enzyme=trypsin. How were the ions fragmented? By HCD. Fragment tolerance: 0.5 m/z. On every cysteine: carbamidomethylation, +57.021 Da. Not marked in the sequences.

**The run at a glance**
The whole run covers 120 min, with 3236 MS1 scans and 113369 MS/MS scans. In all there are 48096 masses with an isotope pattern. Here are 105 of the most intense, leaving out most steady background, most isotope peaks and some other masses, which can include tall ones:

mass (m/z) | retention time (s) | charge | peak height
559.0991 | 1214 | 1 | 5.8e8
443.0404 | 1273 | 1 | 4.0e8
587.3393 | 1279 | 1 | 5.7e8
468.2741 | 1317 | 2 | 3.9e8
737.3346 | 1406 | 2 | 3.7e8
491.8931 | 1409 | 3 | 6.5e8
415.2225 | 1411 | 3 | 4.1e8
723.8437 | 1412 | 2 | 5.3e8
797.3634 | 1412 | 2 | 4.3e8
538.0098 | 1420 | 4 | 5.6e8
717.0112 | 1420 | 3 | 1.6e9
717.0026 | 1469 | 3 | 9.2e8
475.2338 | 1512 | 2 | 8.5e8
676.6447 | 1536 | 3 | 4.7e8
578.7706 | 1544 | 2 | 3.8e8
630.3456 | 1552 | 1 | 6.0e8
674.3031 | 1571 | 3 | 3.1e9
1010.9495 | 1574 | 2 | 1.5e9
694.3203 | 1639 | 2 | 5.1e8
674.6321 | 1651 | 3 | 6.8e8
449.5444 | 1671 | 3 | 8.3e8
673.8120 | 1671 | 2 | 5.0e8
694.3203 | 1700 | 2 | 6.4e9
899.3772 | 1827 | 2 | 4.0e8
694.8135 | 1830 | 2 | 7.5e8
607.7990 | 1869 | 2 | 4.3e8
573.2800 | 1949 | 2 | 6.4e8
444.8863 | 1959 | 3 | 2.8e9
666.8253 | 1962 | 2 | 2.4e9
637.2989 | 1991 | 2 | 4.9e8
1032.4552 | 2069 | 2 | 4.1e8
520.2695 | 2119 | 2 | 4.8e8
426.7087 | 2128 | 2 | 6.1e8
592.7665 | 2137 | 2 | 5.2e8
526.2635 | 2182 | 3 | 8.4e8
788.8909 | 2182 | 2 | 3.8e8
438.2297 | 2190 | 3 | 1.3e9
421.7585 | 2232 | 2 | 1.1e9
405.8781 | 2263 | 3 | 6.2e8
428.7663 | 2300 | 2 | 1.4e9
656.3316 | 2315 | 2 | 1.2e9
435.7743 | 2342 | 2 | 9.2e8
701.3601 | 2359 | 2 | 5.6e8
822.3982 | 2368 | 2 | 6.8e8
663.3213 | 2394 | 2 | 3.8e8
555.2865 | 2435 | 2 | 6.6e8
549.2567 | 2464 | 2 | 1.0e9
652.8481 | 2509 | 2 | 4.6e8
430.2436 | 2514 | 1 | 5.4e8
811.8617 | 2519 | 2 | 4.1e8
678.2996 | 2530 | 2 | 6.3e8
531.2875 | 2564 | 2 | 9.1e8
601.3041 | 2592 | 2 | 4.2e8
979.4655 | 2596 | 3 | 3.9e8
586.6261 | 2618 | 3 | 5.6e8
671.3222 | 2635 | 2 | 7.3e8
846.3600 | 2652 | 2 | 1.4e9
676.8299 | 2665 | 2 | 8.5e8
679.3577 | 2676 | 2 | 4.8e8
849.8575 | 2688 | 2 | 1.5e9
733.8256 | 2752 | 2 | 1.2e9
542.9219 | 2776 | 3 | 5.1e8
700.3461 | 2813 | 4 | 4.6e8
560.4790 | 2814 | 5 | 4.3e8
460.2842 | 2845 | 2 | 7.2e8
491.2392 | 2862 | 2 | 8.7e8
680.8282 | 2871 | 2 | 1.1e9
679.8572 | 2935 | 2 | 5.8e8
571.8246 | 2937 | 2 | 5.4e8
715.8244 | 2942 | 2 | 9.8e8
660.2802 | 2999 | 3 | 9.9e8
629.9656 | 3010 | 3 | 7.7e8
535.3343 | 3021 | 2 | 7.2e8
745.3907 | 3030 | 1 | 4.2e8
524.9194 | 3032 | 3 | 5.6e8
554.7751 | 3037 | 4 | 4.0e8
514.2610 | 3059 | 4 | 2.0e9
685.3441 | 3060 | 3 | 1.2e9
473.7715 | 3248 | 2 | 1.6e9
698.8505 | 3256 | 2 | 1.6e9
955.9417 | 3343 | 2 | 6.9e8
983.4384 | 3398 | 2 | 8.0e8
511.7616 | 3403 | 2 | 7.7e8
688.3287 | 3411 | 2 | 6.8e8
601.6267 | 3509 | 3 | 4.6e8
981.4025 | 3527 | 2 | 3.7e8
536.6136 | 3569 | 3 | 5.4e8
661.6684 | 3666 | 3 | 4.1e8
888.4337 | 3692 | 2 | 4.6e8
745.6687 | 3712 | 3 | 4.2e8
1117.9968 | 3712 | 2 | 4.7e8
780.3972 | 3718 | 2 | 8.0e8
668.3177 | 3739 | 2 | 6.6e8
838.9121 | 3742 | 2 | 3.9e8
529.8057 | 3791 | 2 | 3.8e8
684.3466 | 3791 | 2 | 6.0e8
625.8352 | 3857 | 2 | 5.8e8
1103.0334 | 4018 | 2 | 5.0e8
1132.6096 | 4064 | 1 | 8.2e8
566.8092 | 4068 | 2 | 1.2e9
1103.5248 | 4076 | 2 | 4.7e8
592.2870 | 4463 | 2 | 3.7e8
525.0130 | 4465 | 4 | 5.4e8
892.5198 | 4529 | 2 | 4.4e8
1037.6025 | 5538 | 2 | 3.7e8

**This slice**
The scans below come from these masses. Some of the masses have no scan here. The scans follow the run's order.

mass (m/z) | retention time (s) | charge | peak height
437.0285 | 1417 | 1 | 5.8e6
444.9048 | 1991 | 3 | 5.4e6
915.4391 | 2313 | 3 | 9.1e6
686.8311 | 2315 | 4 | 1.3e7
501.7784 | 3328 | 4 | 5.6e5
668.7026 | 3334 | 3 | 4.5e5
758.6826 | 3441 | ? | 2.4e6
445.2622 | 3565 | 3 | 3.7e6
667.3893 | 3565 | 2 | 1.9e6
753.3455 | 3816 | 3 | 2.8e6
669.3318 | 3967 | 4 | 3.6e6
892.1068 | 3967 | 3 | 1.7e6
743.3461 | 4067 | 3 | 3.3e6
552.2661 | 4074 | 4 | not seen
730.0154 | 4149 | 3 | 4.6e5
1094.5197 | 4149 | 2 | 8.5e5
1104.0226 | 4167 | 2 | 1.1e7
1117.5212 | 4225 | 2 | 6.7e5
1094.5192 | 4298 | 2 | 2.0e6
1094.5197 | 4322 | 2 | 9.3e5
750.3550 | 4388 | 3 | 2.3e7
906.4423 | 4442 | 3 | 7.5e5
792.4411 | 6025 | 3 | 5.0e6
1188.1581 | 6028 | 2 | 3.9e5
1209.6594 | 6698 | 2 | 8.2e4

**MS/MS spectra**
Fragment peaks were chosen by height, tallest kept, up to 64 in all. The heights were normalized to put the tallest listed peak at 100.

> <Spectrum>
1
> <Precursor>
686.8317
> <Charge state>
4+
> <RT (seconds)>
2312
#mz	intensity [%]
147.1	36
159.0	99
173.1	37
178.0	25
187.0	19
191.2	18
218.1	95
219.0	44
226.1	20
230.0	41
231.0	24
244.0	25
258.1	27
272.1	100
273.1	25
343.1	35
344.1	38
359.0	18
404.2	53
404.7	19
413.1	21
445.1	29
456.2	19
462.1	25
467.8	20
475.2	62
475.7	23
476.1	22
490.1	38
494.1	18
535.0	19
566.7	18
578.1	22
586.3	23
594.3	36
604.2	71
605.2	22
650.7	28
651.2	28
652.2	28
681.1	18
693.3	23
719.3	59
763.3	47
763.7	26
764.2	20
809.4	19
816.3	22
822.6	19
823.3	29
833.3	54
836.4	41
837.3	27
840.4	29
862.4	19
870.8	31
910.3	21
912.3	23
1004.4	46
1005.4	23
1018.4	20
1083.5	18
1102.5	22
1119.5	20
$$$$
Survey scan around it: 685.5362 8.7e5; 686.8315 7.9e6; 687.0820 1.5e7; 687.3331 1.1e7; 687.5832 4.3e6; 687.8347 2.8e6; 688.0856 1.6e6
Ion assignments:
- 147.1: y1+
- 218.1: y2+
- 404.2: y3+
- 475.2: y4+
- 604.2: y5+
- 719.3: y6+
- 833.3: y7+
- 1004.4: y9+
- 173.1: b2+
- 272.1: b3+
- 343.1: b4+
- 490.1: b5+
- 1083.5: b10+
- 763.3: b14++
- 870.8: b16++
- 586.3: y5-H2O+
- 816.3: y7-NH3+
- 836.4: b8-H2O+
- 244.0: a3+
- 159.0: imm W
- 605.2: y5+ isotope
- 837.3: b8-H2O+ isotope
- 1005.4: y9+ isotope
Putative peptide: GDVAFVKHQTVTQNTNGNNDEAWAK
Estimated probability: 99%

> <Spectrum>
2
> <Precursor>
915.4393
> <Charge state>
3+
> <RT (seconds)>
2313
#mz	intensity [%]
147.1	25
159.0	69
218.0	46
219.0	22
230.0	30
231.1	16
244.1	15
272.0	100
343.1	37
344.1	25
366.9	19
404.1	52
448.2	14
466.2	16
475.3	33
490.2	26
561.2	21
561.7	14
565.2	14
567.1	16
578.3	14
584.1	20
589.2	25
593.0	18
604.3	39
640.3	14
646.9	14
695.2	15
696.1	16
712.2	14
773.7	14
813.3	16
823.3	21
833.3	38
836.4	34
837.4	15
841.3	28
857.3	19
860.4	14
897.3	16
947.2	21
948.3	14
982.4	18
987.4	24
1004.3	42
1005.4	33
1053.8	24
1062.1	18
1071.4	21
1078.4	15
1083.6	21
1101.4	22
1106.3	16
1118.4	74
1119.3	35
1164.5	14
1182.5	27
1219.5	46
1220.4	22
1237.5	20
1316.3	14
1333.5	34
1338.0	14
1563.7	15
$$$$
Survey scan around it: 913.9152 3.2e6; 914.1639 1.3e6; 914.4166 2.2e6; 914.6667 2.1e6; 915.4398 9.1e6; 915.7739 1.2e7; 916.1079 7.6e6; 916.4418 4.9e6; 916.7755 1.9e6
The same neutral mass as scan 1, at another charge and at about the same time. The peaks in common include that scan's b10+, y1+, y2+, y3+, y4+, y5+, y7+ and y9+.
Ion assignments:
- 147.1: y1+
- 218.0: y2+
- 404.1: y3+
- 475.3: y4+
- 604.3: y5+
- 833.3: y7+
- 947.2: y8+
- 1004.3: y9+
- 1118.4: y10+
- 1219.5: y11+
- 1333.5: y12+
- 1078.4: y19++
- 1237.5: y22++
- 272.0: b3+
- 343.1: b4+
- 490.2: b5+
- 589.2: b6+
- 982.4: b9+
- 1083.6: b10+
- 1182.5: b11+
- 1071.4: b20++
- 987.4: y9-NH3+
- 1101.4: y10-NH3+
- 836.4: b8-H2O+
- 1164.5: b11-H2O+
- 1062.1: b20-H2O++
- 244.1: a3+
- 561.2: a6+
- 159.0: imm W
- 837.4: b8-H2O+ isotope
- 948.3: y8+ isotope
- 1005.4: y9+ isotope
- 1119.3: y10+ isotope
- 1220.4: y11+ isotope
Putative peptide: GDVAFVKHQTVTQNTNGNNDEAWAK
Estimated probability: 99%

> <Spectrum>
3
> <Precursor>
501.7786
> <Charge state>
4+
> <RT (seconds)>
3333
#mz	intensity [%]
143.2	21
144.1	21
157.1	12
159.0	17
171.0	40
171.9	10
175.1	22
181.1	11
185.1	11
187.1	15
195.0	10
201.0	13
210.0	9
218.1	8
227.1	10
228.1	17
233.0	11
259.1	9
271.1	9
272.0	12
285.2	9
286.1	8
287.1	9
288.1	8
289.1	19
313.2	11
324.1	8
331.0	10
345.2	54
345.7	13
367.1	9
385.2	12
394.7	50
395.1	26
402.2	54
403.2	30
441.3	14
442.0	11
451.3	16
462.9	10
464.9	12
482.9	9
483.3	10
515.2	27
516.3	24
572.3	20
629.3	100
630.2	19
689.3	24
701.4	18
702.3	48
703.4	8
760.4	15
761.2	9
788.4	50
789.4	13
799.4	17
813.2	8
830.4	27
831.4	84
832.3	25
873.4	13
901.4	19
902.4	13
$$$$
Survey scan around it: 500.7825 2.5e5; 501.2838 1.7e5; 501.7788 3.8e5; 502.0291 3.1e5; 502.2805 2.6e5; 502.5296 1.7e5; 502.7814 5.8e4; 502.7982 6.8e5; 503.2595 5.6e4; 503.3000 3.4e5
Ion assignments:
- 175.1: y1+
- 289.1: y2+
- 402.2: y3+
- 515.2: y4+
- 572.3: y5+
- 629.3: y6+
- 799.4: y8+
- 689.3: b6+
- 345.2: b6++
- 788.4: b7+
- 394.7: b7++
- 901.4: b8+
- 451.3: b8++
- 157.1: y1-H2O+
- 271.1: y2-H2O+
- 385.2: y3-NH3+
- 760.4: a7+
- 630.2: y6+ isotope
- 789.4: b7+ isotope
- 902.4: b8+ isotope
Putative peptide: HRPQVAVICGSGLGGLINR
Estimated probability: 99%

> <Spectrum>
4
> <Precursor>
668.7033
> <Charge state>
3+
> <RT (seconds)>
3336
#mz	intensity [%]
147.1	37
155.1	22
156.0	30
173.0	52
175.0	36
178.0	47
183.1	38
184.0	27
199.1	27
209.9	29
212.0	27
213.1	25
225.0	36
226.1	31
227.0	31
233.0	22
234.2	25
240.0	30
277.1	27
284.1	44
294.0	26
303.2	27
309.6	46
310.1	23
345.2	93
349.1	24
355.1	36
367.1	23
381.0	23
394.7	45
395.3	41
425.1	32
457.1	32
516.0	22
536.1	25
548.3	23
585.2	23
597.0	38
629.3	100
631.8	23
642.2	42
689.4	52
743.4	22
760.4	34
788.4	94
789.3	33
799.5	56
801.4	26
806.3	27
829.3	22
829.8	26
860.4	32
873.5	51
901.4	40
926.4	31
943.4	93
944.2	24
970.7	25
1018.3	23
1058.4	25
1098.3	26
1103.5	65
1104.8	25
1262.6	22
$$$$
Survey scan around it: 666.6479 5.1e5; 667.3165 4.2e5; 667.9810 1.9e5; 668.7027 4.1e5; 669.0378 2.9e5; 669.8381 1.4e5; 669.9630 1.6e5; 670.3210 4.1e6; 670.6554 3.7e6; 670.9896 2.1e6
The same neutral mass as scan 3, at another charge and at about the same time. The peaks in common include scan 3's b6+, b6++, b7+, b7++, b8+, y1+, y6+ and y8+.
Ion assignments:
- 175.0: y1+
- 629.3: y6+
- 799.5: y8+
- 943.4: y10+
- 1103.5: y11+
- 743.4: y15++
- 294.0: b2+
- 309.6: b5++
- 689.4: b6+
- 345.2: b6++
- 788.4: b7+
- 394.7: b7++
- 901.4: b8+
- 1262.6: b12+
- 631.8: b12++
- 277.1: b2-NH3+
- 789.3: b7+ isotope
- 944.2: y10+ isotope
Putative peptide: HRPQVAVICGSGLGGLINR
Estimated probability: 99%

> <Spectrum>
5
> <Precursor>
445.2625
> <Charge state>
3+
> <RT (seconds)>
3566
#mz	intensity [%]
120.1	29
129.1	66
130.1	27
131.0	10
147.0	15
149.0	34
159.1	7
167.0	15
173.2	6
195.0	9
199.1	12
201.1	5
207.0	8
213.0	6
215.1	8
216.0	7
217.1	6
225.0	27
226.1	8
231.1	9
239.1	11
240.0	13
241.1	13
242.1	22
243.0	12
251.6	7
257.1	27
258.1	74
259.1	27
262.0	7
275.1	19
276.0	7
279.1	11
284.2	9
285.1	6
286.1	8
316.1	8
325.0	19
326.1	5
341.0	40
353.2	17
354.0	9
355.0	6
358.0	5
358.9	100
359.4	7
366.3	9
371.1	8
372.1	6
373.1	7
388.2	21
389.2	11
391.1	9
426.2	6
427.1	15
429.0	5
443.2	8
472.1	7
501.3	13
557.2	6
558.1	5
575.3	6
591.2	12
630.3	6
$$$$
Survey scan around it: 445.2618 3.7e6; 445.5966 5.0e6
Ion assignments:
- 147.0: y1+
- 275.1: y2+
- 388.2: y3+
- 501.3: y4+
- 630.3: y5+
- 242.1: b2+
- 575.3: b5+
- 353.2: b6++
- 129.1: y1-H2O+
- 257.1: y2-H2O+
- 258.1: y2-NH3+
- 279.1: b5-H2O++
- 195.0: b3++ or y3++
- 120.1: imm F
Putative peptide: LKFSVEEIIQK
Estimated probability: 99%

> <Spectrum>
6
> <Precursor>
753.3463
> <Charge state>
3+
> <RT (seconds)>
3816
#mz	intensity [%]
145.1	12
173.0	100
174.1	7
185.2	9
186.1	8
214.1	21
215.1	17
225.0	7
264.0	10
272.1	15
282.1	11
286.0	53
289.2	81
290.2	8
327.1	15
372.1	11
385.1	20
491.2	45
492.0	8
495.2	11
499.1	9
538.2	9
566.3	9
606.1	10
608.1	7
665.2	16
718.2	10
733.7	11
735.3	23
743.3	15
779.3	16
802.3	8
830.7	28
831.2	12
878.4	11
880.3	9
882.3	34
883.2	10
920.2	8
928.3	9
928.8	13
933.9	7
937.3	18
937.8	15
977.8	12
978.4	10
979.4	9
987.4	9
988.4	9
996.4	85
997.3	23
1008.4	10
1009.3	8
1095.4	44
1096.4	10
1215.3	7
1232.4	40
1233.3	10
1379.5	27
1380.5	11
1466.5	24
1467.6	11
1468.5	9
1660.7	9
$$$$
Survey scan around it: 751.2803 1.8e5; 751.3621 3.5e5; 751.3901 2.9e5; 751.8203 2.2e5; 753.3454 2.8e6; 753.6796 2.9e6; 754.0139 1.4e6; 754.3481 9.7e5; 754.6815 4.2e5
Ion assignments:
- 289.2: y2+
- 491.2: y4+
- 606.1: y5+
- 735.3: y6+
- 882.3: y7+
- 996.4: y8+
- 1095.4: y9+
- 1232.4: y10+
- 1379.5: y11+
- 1466.5: y12+
- 733.7: y12++
- 802.3: y13++
- 1660.7: y14+
- 830.7: y14++
- 880.3: y15++
- 937.3: y16++
- 987.4: y17++
- 173.0: b1+
- 286.0: b2+
- 385.1: b3+
- 499.1: b4+
- 272.1: y2-NH3+
- 718.2: y6-NH3+
- 1215.3: y10-NH3+
- 977.8: y17-H2O++
- 1008.4: b9-H2O+
- 145.1: a1+ or y2++
- 928.3: b16++ or y16-H2O++
- 492.0: y4+ isotope
- 883.2: y7+ isotope
- 997.3: y8+ isotope
- 1096.4: y9+ isotope
- 1233.3: y10+ isotope
- 1380.5: y11+ isotope
- 1467.6: y12+ isotope
Putative peptide: (carb)-EIVNVGHSFHVNFEDSDNR
Estimated probability: 90%

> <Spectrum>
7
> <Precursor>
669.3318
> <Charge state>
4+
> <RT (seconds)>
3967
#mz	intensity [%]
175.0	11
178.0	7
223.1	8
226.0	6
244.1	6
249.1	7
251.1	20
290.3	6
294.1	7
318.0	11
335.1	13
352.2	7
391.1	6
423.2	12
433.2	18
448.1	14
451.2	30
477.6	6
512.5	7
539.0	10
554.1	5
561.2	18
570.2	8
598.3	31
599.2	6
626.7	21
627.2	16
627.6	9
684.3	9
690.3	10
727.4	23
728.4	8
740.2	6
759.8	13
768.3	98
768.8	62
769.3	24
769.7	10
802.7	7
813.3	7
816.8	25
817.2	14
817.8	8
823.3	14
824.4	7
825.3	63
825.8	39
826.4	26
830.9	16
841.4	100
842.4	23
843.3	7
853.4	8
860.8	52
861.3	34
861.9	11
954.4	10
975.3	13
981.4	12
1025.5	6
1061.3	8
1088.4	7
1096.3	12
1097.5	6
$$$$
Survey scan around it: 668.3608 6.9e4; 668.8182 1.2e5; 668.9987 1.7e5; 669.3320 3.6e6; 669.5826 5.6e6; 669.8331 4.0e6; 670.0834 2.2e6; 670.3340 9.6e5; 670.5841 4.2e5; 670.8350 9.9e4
Ion assignments:
- 175.0: y1+
- 335.1: y2+
- 448.1: y3+
- 561.2: y4+
- 690.3: y5+
- 853.4: y6+
- 981.4: y7+
- 1096.3: y8+
- 626.7: y9++
- 684.3: y10++
- 768.3: y12++
- 825.3: y13++
- 860.8: y14++
- 251.1: b2+
- 352.2: b3+
- 451.2: b4+
- 226.0: b4++
- 598.3: b5+
- 727.4: b6+
- 841.4: b7+
- 954.4: b8+
- 477.6: b8++
- 1025.5: b9+
- 318.0: y2-NH3+
- 433.2: b4-H2O+
- 823.3: b7-H2O+
- 223.1: a2+
- 423.2: a4+
- 570.2: b10++ or a5+
- 599.2: b5+ isotope
- 728.4: b6+ isotope
- 842.4: b7+ isotope
- 1097.5: y8+ isotope
Putative peptide: HLTVFENLANPADRDQYELLCR
Estimated probability: 99%

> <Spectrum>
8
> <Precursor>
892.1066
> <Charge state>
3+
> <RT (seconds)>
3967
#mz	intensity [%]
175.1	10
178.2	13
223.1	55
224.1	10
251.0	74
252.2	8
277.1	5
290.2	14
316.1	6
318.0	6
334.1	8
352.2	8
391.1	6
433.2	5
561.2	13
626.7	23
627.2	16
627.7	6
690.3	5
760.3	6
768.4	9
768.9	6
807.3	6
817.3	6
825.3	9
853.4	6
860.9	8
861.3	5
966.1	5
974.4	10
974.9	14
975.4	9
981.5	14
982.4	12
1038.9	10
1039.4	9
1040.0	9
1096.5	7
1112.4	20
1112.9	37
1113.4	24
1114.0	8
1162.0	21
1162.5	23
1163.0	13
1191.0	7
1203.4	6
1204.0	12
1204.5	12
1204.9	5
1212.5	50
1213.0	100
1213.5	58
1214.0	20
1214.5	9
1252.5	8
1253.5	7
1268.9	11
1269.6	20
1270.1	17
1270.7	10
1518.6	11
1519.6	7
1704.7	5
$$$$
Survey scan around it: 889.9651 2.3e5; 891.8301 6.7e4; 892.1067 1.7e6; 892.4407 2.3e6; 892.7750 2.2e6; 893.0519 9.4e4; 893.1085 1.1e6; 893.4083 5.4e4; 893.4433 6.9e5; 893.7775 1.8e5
Same neutral mass as scan 7, in a different charge state and at about the same time. The peaks in common include that scan's y5+, y6+, y7+, y8+, y9++, y12++, y13++ and y14++.
Ion assignments:
- 175.1: y1+
- 561.2: y4+
- 690.3: y5+
- 853.4: y6+
- 981.5: y7+
- 1096.5: y8+
- 1252.5: y9+
- 626.7: y9++
- 768.4: y12++
- 825.3: y13++
- 860.9: y14++
- 974.9: y16++
- 1038.9: y17++
- 1112.9: y18++
- 1162.5: y19++
- 1213.0: y20++
- 1269.6: y21++
- 251.0: b2+
- 352.2: b3+
- 318.0: y2-NH3+
- 1518.6: y12-NH3+
- 1203.4: y20-H2O++
- 334.1: b3-H2O+
- 433.2: b4-H2O+
- 223.1: a2+
- 1253.5: y9+ isotope
- 1519.6: y12-NH3+ isotope
Putative peptide: HLTVFENLANPADRDQYELLCR
Estimated probability: 99%

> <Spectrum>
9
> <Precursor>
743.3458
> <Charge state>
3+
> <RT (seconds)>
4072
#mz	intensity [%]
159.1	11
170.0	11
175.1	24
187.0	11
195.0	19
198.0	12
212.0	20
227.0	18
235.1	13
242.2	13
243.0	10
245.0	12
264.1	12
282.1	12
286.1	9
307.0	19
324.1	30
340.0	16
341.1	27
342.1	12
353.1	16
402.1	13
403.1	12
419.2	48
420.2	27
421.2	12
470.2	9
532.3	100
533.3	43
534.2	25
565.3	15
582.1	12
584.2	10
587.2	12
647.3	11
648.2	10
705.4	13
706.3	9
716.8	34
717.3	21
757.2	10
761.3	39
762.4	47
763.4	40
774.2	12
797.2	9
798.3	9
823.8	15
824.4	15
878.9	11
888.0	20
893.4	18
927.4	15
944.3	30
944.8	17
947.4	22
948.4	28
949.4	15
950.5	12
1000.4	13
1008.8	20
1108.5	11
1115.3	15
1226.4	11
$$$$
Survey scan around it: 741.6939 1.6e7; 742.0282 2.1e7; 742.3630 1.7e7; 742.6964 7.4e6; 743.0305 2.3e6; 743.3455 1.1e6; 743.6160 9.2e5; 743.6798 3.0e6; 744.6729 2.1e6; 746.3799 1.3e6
Ion assignments:
- 175.1: y1+
- 419.2: y3+
- 532.3: y4+
- 647.3: y5+
- 761.3: y7+
- 947.4: y9+
- 774.2: y15++
- 823.8: y16++
- 888.0: y17++
- 944.3: y18++
- 1008.8: y19++
- 212.0: b2+
- 341.1: b3+
- 324.1: b3-NH3+ or y5++
- 533.3: y4+ isotope
Putative peptide: NPELQVDFGTGTGEGGDIPFR with a sodium ion in place of a proton (+21.982 Da) (unlocalised)
Estimated probability: 90%

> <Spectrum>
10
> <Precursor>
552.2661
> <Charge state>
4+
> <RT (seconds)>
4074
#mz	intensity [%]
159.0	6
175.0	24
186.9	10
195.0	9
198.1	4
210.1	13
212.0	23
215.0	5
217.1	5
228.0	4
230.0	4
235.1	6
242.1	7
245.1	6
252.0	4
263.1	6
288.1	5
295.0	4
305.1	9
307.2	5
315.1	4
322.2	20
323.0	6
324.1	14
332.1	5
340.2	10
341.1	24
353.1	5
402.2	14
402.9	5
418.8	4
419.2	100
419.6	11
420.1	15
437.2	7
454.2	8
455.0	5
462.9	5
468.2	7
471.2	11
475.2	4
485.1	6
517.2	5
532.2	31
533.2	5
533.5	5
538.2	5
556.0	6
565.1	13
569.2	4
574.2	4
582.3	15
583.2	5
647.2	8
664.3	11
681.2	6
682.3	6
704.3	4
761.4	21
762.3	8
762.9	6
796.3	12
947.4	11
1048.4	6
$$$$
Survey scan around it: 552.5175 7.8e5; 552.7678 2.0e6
Against scan 9, this peptide measures about 21.98 Da lighter. The peaks in common include that scan's b2+, b3+, y1+, y3+, y4+, y7+ and y9+.
Ion assignments:
- 175.0: y1+
- 322.2: y2+
- 419.2: y3+
- 210.1: y3++
- 532.2: y4+
- 704.3: y6+
- 761.4: y7+
- 947.4: y9+
- 1048.4: y10+
- 212.0: b2+
- 341.1: b3+
- 454.2: b4+
- 582.3: b5+
- 681.2: b6+
- 796.3: b7+
- 305.1: y2-NH3+
- 402.2: y3-NH3+
- 195.0: b2-NH3+
- 437.2: b4-NH3+
- 664.3: b6-NH3+
- 324.1: b3-NH3+ or y5++
- 533.2: y4+ isotope
- 583.2: b5+ isotope
- 762.3: y7+ isotope
Putative peptide: NPELQVDFGTGTGEGGDIPFR
Estimated probability: 99%

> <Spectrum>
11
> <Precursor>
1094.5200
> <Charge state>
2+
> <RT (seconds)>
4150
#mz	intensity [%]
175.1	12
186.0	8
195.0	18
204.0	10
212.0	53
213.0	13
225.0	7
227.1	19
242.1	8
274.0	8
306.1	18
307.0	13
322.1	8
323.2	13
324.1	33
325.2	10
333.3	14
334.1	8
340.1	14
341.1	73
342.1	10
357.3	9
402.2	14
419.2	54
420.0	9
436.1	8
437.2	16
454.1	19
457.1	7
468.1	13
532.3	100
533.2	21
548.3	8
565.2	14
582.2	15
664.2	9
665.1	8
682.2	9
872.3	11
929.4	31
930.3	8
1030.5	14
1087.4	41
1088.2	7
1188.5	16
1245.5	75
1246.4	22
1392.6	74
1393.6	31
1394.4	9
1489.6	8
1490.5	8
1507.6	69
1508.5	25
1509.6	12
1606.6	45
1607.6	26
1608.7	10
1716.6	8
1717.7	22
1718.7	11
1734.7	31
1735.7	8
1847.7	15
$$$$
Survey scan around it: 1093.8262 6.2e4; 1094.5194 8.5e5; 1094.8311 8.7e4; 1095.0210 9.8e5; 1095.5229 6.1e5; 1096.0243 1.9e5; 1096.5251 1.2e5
Compared with scan 10, this peptide measures about 18.01 Da lighter. Recurring here: scan 10's b2+, b3+, b4+, b5+, y1+, y2+, y3+ and y4+. Shifted by that mass: scan 10's y9+ to 929.4, y10+ to 1030.5.
Ion assignments:
- 175.1: y1+
- 322.1: y2+
- 419.2: y3+
- 532.3: y4+
- 872.3: y8+
- 929.4: y9+
- 1030.5: y10+
- 1087.4: y11+
- 1188.5: y12+
- 1245.5: y13+
- 1392.6: y14+
- 1507.6: y15+
- 1606.6: y16+
- 1734.7: y17+
- 1847.7: y18+
- 212.0: b2+
- 341.1: b3+
- 454.1: b4+
- 582.2: b5+
- 402.2: y3-NH3+
- 1489.6: y15-H2O+
- 1716.6: y17-H2O+
- 1717.7: y17-NH3+
- 195.0: b2-NH3+
- 323.2: b3-H2O+
- 324.1: b3-NH3+
- 436.1: b4-H2O+
- 437.2: b4-NH3+
- 565.2: b5-NH3+
- 664.2: b6-NH3+
- 533.2: y4+ isotope
- 930.3: y9+ isotope
- 1088.2: y11+ isotope
- 1246.4: y13+ isotope
- 1393.6: y14+ isotope
- 1508.5: y15+ isotope
- 1607.6: y16+ isotope
- 1718.7: y17-NH3+ isotope
- 1735.7: y17+ isotope
Putative peptide: NPELQVDFGTGTGEGGD(-h2o)IPFR
Estimated probability: 85%

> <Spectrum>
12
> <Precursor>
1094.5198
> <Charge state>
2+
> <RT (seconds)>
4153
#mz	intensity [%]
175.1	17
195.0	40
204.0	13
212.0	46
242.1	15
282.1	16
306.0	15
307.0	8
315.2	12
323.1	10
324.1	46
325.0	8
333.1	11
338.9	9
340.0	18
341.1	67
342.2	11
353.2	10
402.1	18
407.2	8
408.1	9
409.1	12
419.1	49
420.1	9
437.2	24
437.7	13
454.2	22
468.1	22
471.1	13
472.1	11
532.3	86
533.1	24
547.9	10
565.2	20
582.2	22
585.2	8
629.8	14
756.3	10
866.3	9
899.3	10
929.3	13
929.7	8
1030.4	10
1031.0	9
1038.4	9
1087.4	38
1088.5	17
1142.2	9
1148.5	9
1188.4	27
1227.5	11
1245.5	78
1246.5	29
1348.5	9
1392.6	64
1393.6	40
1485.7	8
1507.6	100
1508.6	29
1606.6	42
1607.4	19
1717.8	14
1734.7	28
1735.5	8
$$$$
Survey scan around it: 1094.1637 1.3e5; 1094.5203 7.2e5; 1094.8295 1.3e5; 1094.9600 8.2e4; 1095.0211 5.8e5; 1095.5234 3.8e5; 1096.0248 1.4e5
The same precursor as scan 11 and at about the same time. The peaks in common include scan 11's y10+, y11+, y12+, y13+, y14+, y15+, y16+ and y17+.
Ion assignments:
- 175.1: y1+
- 419.1: y3+
- 532.3: y4+
- 929.3: y9+
- 1030.4: y10+
- 1087.4: y11+
- 1188.4: y12+
- 1245.5: y13+
- 1392.6: y14+
- 1507.6: y15+
- 1606.6: y16+
- 1734.7: y17+
- 212.0: b2+
- 341.1: b3+
- 454.2: b4+
- 582.2: b5+
- 402.1: y3-NH3+
- 1227.5: y13-H2O+
- 1717.8: y17-NH3+
- 195.0: b2-NH3+
- 323.1: b3-H2O+
- 324.1: b3-NH3+
- 437.2: b4-NH3+
- 565.2: b5-NH3+
- 420.1: y3+ isotope
- 1088.5: y11+ isotope
- 1246.5: y13+ isotope
- 1393.6: y14+ isotope
- 1508.6: y15+ isotope
- 1607.4: y16+ isotope
Putative peptide: NPELQVDFGTGTGEGGD(-h2o)IPFR
Estimated probability: 80%

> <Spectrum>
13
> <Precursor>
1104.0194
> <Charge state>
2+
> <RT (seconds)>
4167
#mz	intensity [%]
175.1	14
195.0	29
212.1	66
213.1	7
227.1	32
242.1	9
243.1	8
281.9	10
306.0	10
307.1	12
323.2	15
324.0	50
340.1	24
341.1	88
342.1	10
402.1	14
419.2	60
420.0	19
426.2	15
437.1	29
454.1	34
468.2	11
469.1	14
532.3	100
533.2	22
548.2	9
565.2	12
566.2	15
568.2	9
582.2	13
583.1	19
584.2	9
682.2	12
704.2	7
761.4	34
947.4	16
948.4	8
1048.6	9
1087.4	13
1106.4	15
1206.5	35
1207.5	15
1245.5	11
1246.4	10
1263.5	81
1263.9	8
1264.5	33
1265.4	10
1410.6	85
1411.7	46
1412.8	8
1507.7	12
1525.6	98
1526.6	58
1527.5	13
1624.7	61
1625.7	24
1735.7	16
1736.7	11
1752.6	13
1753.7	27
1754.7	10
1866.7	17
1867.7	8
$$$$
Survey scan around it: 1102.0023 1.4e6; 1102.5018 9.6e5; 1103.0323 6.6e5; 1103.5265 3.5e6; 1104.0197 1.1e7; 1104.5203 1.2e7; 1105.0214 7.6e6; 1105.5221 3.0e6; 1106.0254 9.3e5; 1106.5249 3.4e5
Relative to scan 10, this peptide measures about 0.99 Da heavier. Shared peaks include that scan's b4+, y1+, y3+, y4+, y6+, y7+, y9+ and y10+.
Ion assignments:
- 175.1: y1+
- 419.2: y3+
- 532.3: y4+
- 704.2: y6+
- 761.4: y7+
- 947.4: y9+
- 1048.6: y10+
- 1206.5: y12+
- 1263.5: y13+
- 1410.6: y14+
- 1525.6: y15+
- 1624.7: y16+
- 1753.7: y17+
- 1866.7: y18+
- 212.1: b2+
- 341.1: b3+
- 454.1: b4+
- 583.1: b5+
- 682.2: b6+
- 402.1: y3-NH3+
- 1087.4: y11-H2O+
- 1245.5: y13-H2O+
- 1507.7: y15-H2O+
- 1735.7: y17-H2O+
- 195.0: b2-NH3+
- 324.0: b3-NH3+
- 437.1: b4-NH3+
- 565.2: b5-H2O+
- 566.2: b5-NH3+
- 426.2: a4+
- 420.0: y3+ isotope
- 533.2: y4+ isotope
- 584.2: b5+ isotope
- 948.4: y9+ isotope
- 1207.5: y12+ isotope
- 1246.4: y13-H2O+ isotope
- 1411.7: y14+ isotope
- 1526.6: y15+ isotope
- 1625.7: y16+ isotope
- 1754.7: y17+ isotope
- 1867.7: y18+ isotope
Putative peptide: NPELQ(deam)VDFGTGTGEGGDIPFR
Estimated probability: 98%

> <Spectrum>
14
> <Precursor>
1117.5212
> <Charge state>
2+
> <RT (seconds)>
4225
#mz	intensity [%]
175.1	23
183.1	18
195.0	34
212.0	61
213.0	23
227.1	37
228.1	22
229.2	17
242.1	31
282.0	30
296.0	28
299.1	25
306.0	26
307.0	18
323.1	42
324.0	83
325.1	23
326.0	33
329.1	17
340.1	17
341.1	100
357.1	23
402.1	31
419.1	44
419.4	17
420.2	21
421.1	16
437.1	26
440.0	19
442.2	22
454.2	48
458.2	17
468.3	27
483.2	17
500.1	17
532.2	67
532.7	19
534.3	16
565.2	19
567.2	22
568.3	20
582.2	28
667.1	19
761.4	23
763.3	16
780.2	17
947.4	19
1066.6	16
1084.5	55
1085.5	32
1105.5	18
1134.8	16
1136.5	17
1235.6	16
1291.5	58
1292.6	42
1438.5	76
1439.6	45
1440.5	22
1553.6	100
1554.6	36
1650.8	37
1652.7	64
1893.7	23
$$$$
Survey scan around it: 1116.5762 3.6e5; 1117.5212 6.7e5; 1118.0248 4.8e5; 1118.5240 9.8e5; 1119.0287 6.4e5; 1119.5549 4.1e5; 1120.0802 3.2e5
Relative to scan 10, the neutral mass is about 27.99 Da heavier. Recurring here: scan 10's b3+, b4+, b5+, y1+, y3+, y4+, y7+ and y9+.
Ion assignments:
- 175.1: y1+
- 419.1: y3+
- 532.2: y4+
- 761.4: y7+
- 947.4: y9+
- 1105.5: y11+
- 1291.5: y13+
- 1438.5: y14+
- 1553.6: y15+
- 1652.7: y16+
- 1893.7: y18+
- 212.0: b2+
- 341.1: b3+
- 454.2: b4+
- 582.2: b5+
- 195.0: b2-NH3+
- 323.1: b3-H2O+
- 324.0: b3-NH3+
- 437.1: b4-NH3+
- 565.2: b5-NH3+
- 1292.6: y13+ isotope
- 1439.6: y14+ isotope
- 1554.6: y15+ isotope
Putative peptide: NPELQVDFGT(fo)GTGEGGDIPFR
Estimated probability: 50%
Could also be: NPELQVDFGTGT(fo)GEGGDIPFR (35%)
Positional isomers that this scan does not fully resolve.

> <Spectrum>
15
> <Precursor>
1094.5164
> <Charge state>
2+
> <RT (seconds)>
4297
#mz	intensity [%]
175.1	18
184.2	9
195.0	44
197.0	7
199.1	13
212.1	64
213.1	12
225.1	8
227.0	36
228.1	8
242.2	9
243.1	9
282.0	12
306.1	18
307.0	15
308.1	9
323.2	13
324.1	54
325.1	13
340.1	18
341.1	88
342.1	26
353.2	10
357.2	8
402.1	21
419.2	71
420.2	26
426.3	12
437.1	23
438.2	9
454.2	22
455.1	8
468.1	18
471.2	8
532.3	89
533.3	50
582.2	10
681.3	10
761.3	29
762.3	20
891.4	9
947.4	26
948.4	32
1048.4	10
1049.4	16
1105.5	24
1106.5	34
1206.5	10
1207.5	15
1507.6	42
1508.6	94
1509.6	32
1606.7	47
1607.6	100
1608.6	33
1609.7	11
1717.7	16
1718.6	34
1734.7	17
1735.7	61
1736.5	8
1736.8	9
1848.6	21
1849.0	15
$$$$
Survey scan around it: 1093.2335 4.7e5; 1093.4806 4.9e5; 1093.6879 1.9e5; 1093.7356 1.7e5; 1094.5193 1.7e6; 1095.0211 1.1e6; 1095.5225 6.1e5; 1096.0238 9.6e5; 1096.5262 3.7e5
Same precursor as scan 11, but 2 min later. A modification may sit on another residue here, which would move the fragments between the two sites. Recurring here: scan 11's b4+, b5+, y1+, y3+, y4+, y15+, y16+ and y17+.
Ion assignments:
- 175.1: y1+
- 419.2: y3+
- 532.3: y4+
- 947.4: y9+
- 1048.4: y10+
- 1105.5: y11+
- 1206.5: y12+
- 1507.6: y15+
- 1606.7: y16+
- 1734.7: y17+
- 212.1: b2+
- 341.1: b3+
- 454.2: b4+
- 582.2: b5+
- 681.3: b6+
- 402.1: y3-NH3+
- 1717.7: y17-NH3+
- 195.0: b2-NH3+
- 323.2: b3-H2O+
- 324.1: b3-NH3+
- 437.1: b4-NH3+
- 184.2: a2+
- 426.3: a4+
- 761.3: y7+ or b7-NH3+
- 420.2: y3+ isotope
- 438.2: b4-NH3+ isotope
- 455.1: b4+ isotope
Putative peptide: NPELQVD(-h2o)FGTGTGEGGDIPFR
Estimated probability: 80%

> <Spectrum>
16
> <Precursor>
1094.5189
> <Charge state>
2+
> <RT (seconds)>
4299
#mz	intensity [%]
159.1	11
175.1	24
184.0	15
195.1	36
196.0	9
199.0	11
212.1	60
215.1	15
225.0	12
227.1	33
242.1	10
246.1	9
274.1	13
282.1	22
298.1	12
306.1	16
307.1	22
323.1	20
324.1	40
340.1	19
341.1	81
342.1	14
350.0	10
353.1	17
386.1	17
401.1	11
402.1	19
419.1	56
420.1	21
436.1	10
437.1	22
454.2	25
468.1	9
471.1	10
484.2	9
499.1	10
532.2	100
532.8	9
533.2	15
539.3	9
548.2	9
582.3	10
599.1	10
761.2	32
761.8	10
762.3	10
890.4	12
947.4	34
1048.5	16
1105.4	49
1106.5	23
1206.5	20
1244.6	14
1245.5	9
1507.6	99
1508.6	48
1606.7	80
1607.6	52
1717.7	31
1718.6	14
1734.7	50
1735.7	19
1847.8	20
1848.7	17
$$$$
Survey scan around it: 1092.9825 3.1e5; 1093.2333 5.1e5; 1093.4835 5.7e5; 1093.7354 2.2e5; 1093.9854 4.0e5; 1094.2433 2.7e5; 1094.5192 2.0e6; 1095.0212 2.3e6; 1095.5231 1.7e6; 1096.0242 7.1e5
Same precursor as scan 11, but 2 min later. A modification may sit on another residue here, which would move the fragments between the two sites. Recurring here: scan 11's b5+, y1+, y3+, y4+, y15+, y16+, y17+ and y18+.
Ion assignments:
- 175.1: y1+
- 419.1: y3+
- 532.2: y4+
- 890.4: y8+
- 947.4: y9+
- 1048.5: y10+
- 1105.4: y11+
- 1206.5: y12+
- 1507.6: y15+
- 1606.7: y16+
- 1734.7: y17+
- 1847.8: y18+
- 212.1: b2+
- 341.1: b3+
- 454.2: b4+
- 582.3: b5+
- 401.1: y3-H2O+
- 402.1: y3-NH3+
- 195.1: b2-NH3+
- 323.1: b3-H2O+
- 324.1: b3-NH3+
- 436.1: b4-H2O+
- 437.1: b4-NH3+
- 184.0: a2+
- 761.2: y7+ or b7-NH3+
- 420.1: y3+ isotope
- 1106.5: y11+ isotope
- 1508.6: y15+ isotope
- 1607.6: y16+ isotope
- 1735.7: y17+ isotope
Putative peptide: NPELQVD(-h2o)FGTGTGEGGDIPFR
Estimated probability: 80%
Could also be: NPELQVDFGT(-h2o)GTGEGGDIPFR (5%)
Positional isomers that this scan does not fully resolve.

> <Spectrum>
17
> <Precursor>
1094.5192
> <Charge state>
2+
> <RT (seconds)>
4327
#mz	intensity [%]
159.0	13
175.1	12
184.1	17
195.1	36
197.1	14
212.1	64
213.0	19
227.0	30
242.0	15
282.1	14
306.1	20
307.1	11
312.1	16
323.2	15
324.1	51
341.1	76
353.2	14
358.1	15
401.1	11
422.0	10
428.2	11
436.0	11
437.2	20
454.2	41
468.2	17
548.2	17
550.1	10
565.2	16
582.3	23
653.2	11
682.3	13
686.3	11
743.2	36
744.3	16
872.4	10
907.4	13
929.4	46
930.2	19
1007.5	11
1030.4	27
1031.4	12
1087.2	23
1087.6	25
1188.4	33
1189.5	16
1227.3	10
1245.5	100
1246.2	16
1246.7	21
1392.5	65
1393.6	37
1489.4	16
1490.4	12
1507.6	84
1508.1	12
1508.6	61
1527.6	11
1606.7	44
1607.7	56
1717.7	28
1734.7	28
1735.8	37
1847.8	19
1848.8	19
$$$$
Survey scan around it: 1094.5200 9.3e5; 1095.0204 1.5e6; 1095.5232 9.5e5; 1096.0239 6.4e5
Same precursor as scan 11, but 3 min later. The peaks in common include scan 11's y11+, y12+, y13+, y14+, y15+, y16+, y17+ and y18+.
Ion assignments:
- 175.1: y1+
- 686.3: y6+
- 743.2: y7+
- 872.4: y8+
- 929.4: y9+
- 1030.4: y10+
- 1087.6: y11+
- 1188.4: y12+
- 1245.5: y13+
- 1392.5: y14+
- 1507.6: y15+
- 1606.7: y16+
- 1734.7: y17+
- 1847.8: y18+
- 212.1: b2+
- 341.1: b3+
- 454.2: b4+
- 582.3: b5+
- 401.1: y3-H2O+
- 1717.7: y17-NH3+
- 323.2: b3-H2O+
- 324.1: b3-NH3+
- 436.0: b4-H2O+
- 437.2: b4-NH3+
- 565.2: b5-NH3+
- 184.1: a2+
- 744.3: y7+ isotope
- 930.2: y9+ isotope
- 1031.4: y10+ isotope
- 1189.5: y12+ isotope
- 1393.6: y14+ isotope
- 1735.8: y17+ isotope
- 1848.8: y18+ isotope
Putative peptide: NPELQVDFGTGTGEGGD(-h2o)IPFR
Estimated probability: 75%

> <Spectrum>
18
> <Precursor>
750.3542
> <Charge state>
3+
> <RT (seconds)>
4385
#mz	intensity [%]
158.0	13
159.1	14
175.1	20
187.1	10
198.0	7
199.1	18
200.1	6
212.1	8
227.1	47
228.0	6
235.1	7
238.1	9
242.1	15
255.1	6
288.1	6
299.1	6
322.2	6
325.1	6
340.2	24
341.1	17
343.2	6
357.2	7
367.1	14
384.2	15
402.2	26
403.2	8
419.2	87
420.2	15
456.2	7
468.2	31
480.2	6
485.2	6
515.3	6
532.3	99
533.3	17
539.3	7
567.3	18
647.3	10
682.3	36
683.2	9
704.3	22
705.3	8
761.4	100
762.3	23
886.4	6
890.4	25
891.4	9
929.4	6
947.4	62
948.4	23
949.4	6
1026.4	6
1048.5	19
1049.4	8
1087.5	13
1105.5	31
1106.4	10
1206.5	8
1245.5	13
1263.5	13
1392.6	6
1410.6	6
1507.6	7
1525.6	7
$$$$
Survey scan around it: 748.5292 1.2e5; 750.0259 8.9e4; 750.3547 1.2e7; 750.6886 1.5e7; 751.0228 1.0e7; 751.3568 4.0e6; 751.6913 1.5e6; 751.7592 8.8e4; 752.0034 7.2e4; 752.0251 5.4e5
Against scan 10, this peptide measures about 43.01 Da heavier. Shared peaks include scan 10's y1+, y2+, y3+, y4+, y6+, y7+, y9+ and y10+. Shifted by that mass: that scan's b2+ to 255.1, b3+ to 384.2.
Ion assignments:
- 175.1: y1+
- 322.2: y2+
- 419.2: y3+
- 532.3: y4+
- 647.3: y5+
- 704.3: y6+
- 761.4: y7+
- 890.4: y8+
- 947.4: y9+
- 1048.5: y10+
- 1105.5: y11+
- 1206.5: y12+
- 1263.5: y13+
- 1410.6: y14+
- 1525.6: y15+
- 158.0: b1+
- 255.1: b2+
- 384.2: b3+
- 402.2: y3-NH3+
- 515.3: y4-NH3+
- 929.4: y9-H2O+
- 1087.5: y11-H2O+
- 1392.6: y14-H2O+
- 1507.6: y15-H2O+
- 238.1: b2-NH3+
- 367.1: b3-NH3+
- 480.2: b4-NH3+
- 1026.4: b9-NH3+
- 227.1: a2+
- 403.2: y3-NH3+ isotope
- 420.2: y3+ isotope
- 533.3: y4+ isotope
- 705.3: y6+ isotope
- 762.3: y7+ isotope
- 891.4: y8+ isotope
- 948.4: y9+ isotope
- 1049.4: y10+ isotope
- 1106.4: y11+ isotope
Putative peptide: (carb)-NPELQVDFGTGTGEGGDIPFR
Estimated probability: 75%

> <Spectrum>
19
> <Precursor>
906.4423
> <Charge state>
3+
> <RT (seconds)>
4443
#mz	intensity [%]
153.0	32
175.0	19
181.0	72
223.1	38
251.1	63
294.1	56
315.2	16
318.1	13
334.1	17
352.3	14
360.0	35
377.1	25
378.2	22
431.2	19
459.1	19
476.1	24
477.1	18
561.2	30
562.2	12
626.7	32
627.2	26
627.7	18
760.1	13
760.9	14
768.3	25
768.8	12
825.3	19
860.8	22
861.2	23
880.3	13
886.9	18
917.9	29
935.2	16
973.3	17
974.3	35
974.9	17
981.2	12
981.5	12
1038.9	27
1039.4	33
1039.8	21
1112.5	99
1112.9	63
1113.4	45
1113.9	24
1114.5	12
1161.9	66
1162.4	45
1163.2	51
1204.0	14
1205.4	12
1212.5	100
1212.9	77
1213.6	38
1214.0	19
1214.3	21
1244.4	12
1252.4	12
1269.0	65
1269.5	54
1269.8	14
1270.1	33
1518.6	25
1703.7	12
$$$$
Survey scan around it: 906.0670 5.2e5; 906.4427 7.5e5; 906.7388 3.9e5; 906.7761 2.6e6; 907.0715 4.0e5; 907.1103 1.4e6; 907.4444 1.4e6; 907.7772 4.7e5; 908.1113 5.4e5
Relative to scan 7, this peptide measures about 43.01 Da heavier. The peaks in common include that scan's y1+, y4+, y7+, y9++, y12++, y13++ and y14++. Moved by the same mass: scan 7's b2+ to 294.1.
Ion assignments:
- 175.0: y1+
- 561.2: y4+
- 981.5: y7+
- 1252.4: y9+
- 626.7: y9++
- 768.3: y12++
- 825.3: y13++
- 861.2: y14++
- 917.9: y15++
- 974.3: y16++
- 1039.4: y17++
- 1112.5: y18++
- 1161.9: y19++
- 1212.5: y20++
- 1269.0: y21++
- 181.0: b1+
- 294.1: b2+
- 318.1: y2-NH3+
- 431.2: y3-NH3+
- 1518.6: y12-NH3+
- 1703.7: y14-NH3+
- 377.1: b3-H2O+
- 476.1: b4-H2O+
- 153.0: a1+
- 562.2: y4+ isotope
Putative peptide: (carb)-HLTVFENLANPADRDQYELLCR
Estimated probability: 75%

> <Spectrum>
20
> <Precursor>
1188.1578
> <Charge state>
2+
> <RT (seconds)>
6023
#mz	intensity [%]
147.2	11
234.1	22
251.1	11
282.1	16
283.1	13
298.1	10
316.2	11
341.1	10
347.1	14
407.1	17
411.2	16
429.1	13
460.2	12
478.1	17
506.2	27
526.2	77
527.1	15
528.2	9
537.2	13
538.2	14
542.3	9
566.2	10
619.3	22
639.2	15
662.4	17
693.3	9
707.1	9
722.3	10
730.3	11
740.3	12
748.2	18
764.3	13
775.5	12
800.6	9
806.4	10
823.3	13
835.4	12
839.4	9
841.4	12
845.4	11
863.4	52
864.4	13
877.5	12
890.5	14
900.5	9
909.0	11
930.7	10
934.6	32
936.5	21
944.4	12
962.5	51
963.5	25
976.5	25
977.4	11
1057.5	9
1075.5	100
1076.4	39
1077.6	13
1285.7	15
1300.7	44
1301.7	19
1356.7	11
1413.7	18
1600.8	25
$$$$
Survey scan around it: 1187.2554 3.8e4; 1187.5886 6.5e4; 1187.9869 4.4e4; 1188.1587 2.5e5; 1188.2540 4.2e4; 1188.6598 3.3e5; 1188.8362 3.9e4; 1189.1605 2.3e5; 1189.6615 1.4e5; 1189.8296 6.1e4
Ion assignments:
- 147.2: y1+
- 234.1: y2+
- 347.1: y3+
- 460.2: y4+
- 662.4: y6+
- 775.5: y7+
- 890.5: y8+
- 1300.7: y12+
- 1413.7: y13+
- 298.1: b3+
- 506.2: b5+
- 619.3: b6+
- 748.2: b7+
- 863.4: b8+
- 962.5: b9+
- 1075.5: b10+
- 1285.7: b12+
- 1356.7: b13+
- 1600.8: b15+
- 730.3: b7-H2O+
- 845.4: b8-H2O+
- 944.4: b9-H2O+
- 1057.5: b10-H2O+
- 341.1: a4+
- 478.1: a5+
- 835.4: a8+
- 864.4: b8+ isotope
- 963.5: b9+ isotope
- 1076.4: b10+ isotope
- 1301.7: y12+ isotope
Putative peptide: VPTAHLEDVLPLAEDITTILSK
Estimated probability: 99%

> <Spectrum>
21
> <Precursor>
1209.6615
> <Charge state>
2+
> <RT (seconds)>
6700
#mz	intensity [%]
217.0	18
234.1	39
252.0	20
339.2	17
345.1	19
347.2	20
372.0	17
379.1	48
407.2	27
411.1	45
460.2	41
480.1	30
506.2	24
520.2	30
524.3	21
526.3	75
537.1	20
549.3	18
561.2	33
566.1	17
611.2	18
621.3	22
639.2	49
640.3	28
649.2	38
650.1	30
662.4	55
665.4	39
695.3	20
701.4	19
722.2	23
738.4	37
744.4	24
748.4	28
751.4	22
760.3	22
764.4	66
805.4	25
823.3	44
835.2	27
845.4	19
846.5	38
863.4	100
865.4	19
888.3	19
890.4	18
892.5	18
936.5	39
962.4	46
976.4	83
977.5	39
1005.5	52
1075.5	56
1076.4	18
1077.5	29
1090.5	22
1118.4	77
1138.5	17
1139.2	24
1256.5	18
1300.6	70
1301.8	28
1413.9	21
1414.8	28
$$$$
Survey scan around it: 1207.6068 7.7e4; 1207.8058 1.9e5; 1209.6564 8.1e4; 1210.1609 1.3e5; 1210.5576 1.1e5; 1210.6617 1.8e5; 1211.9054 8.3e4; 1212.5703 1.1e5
Ion assignments: no ion series assigned
Putative peptide: no reliable match

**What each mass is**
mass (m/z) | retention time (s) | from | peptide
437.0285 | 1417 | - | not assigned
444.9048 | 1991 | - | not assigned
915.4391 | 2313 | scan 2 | GDVAFVKHQTVTQNTNGNNDEAWAK
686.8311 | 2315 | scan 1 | GDVAFVKHQTVTQNTNGNNDEAWAK
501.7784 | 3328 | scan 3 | HRPQVAVICGSGLGGLINR
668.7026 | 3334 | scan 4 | HRPQVAVICGSGLGGLINR
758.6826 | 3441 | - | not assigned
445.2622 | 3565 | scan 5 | LKFSVEEIIQK
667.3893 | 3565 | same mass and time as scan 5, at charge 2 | LKFSVEEIIQK
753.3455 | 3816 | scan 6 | (carb)-EIVNVGHSFHVNFEDSDNR
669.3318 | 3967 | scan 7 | HLTVFENLANPADRDQYELLCR
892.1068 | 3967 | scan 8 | HLTVFENLANPADRDQYELLCR
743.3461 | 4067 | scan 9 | NPELQVDFGTGTGEGGDIPFR with a sodium ion in place of a proton (+21.982 Da) (unlocalised)
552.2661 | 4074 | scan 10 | NPELQVDFGTGTGEGGDIPFR
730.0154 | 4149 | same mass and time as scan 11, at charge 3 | NPELQVDFGTGTGEGGD(-h2o)IPFR
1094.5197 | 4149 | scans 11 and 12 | NPELQVDFGTGTGEGGD(-h2o)IPFR
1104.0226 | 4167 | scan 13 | NPELQ(deam)VDFGTGTGEGGDIPFR
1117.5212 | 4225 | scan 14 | NPELQVDFGT(fo)GTGEGGDIPFR (site uncertain)
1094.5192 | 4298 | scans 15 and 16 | NPELQVD(-h2o)FGTGTGEGGDIPFR (uncertain)
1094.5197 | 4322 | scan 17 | NPELQVDFGTGTGEGGD(-h2o)IPFR (uncertain)
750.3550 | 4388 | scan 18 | (carb)-NPELQVDFGTGTGEGGDIPFR (uncertain)
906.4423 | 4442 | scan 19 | (carb)-HLTVFENLANPADRDQYELLCR (uncertain)
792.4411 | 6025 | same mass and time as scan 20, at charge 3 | VPTAHLEDVLPLAEDITTILSK
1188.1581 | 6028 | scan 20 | VPTAHLEDVLPLAEDITTILSK
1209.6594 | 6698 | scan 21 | not assigned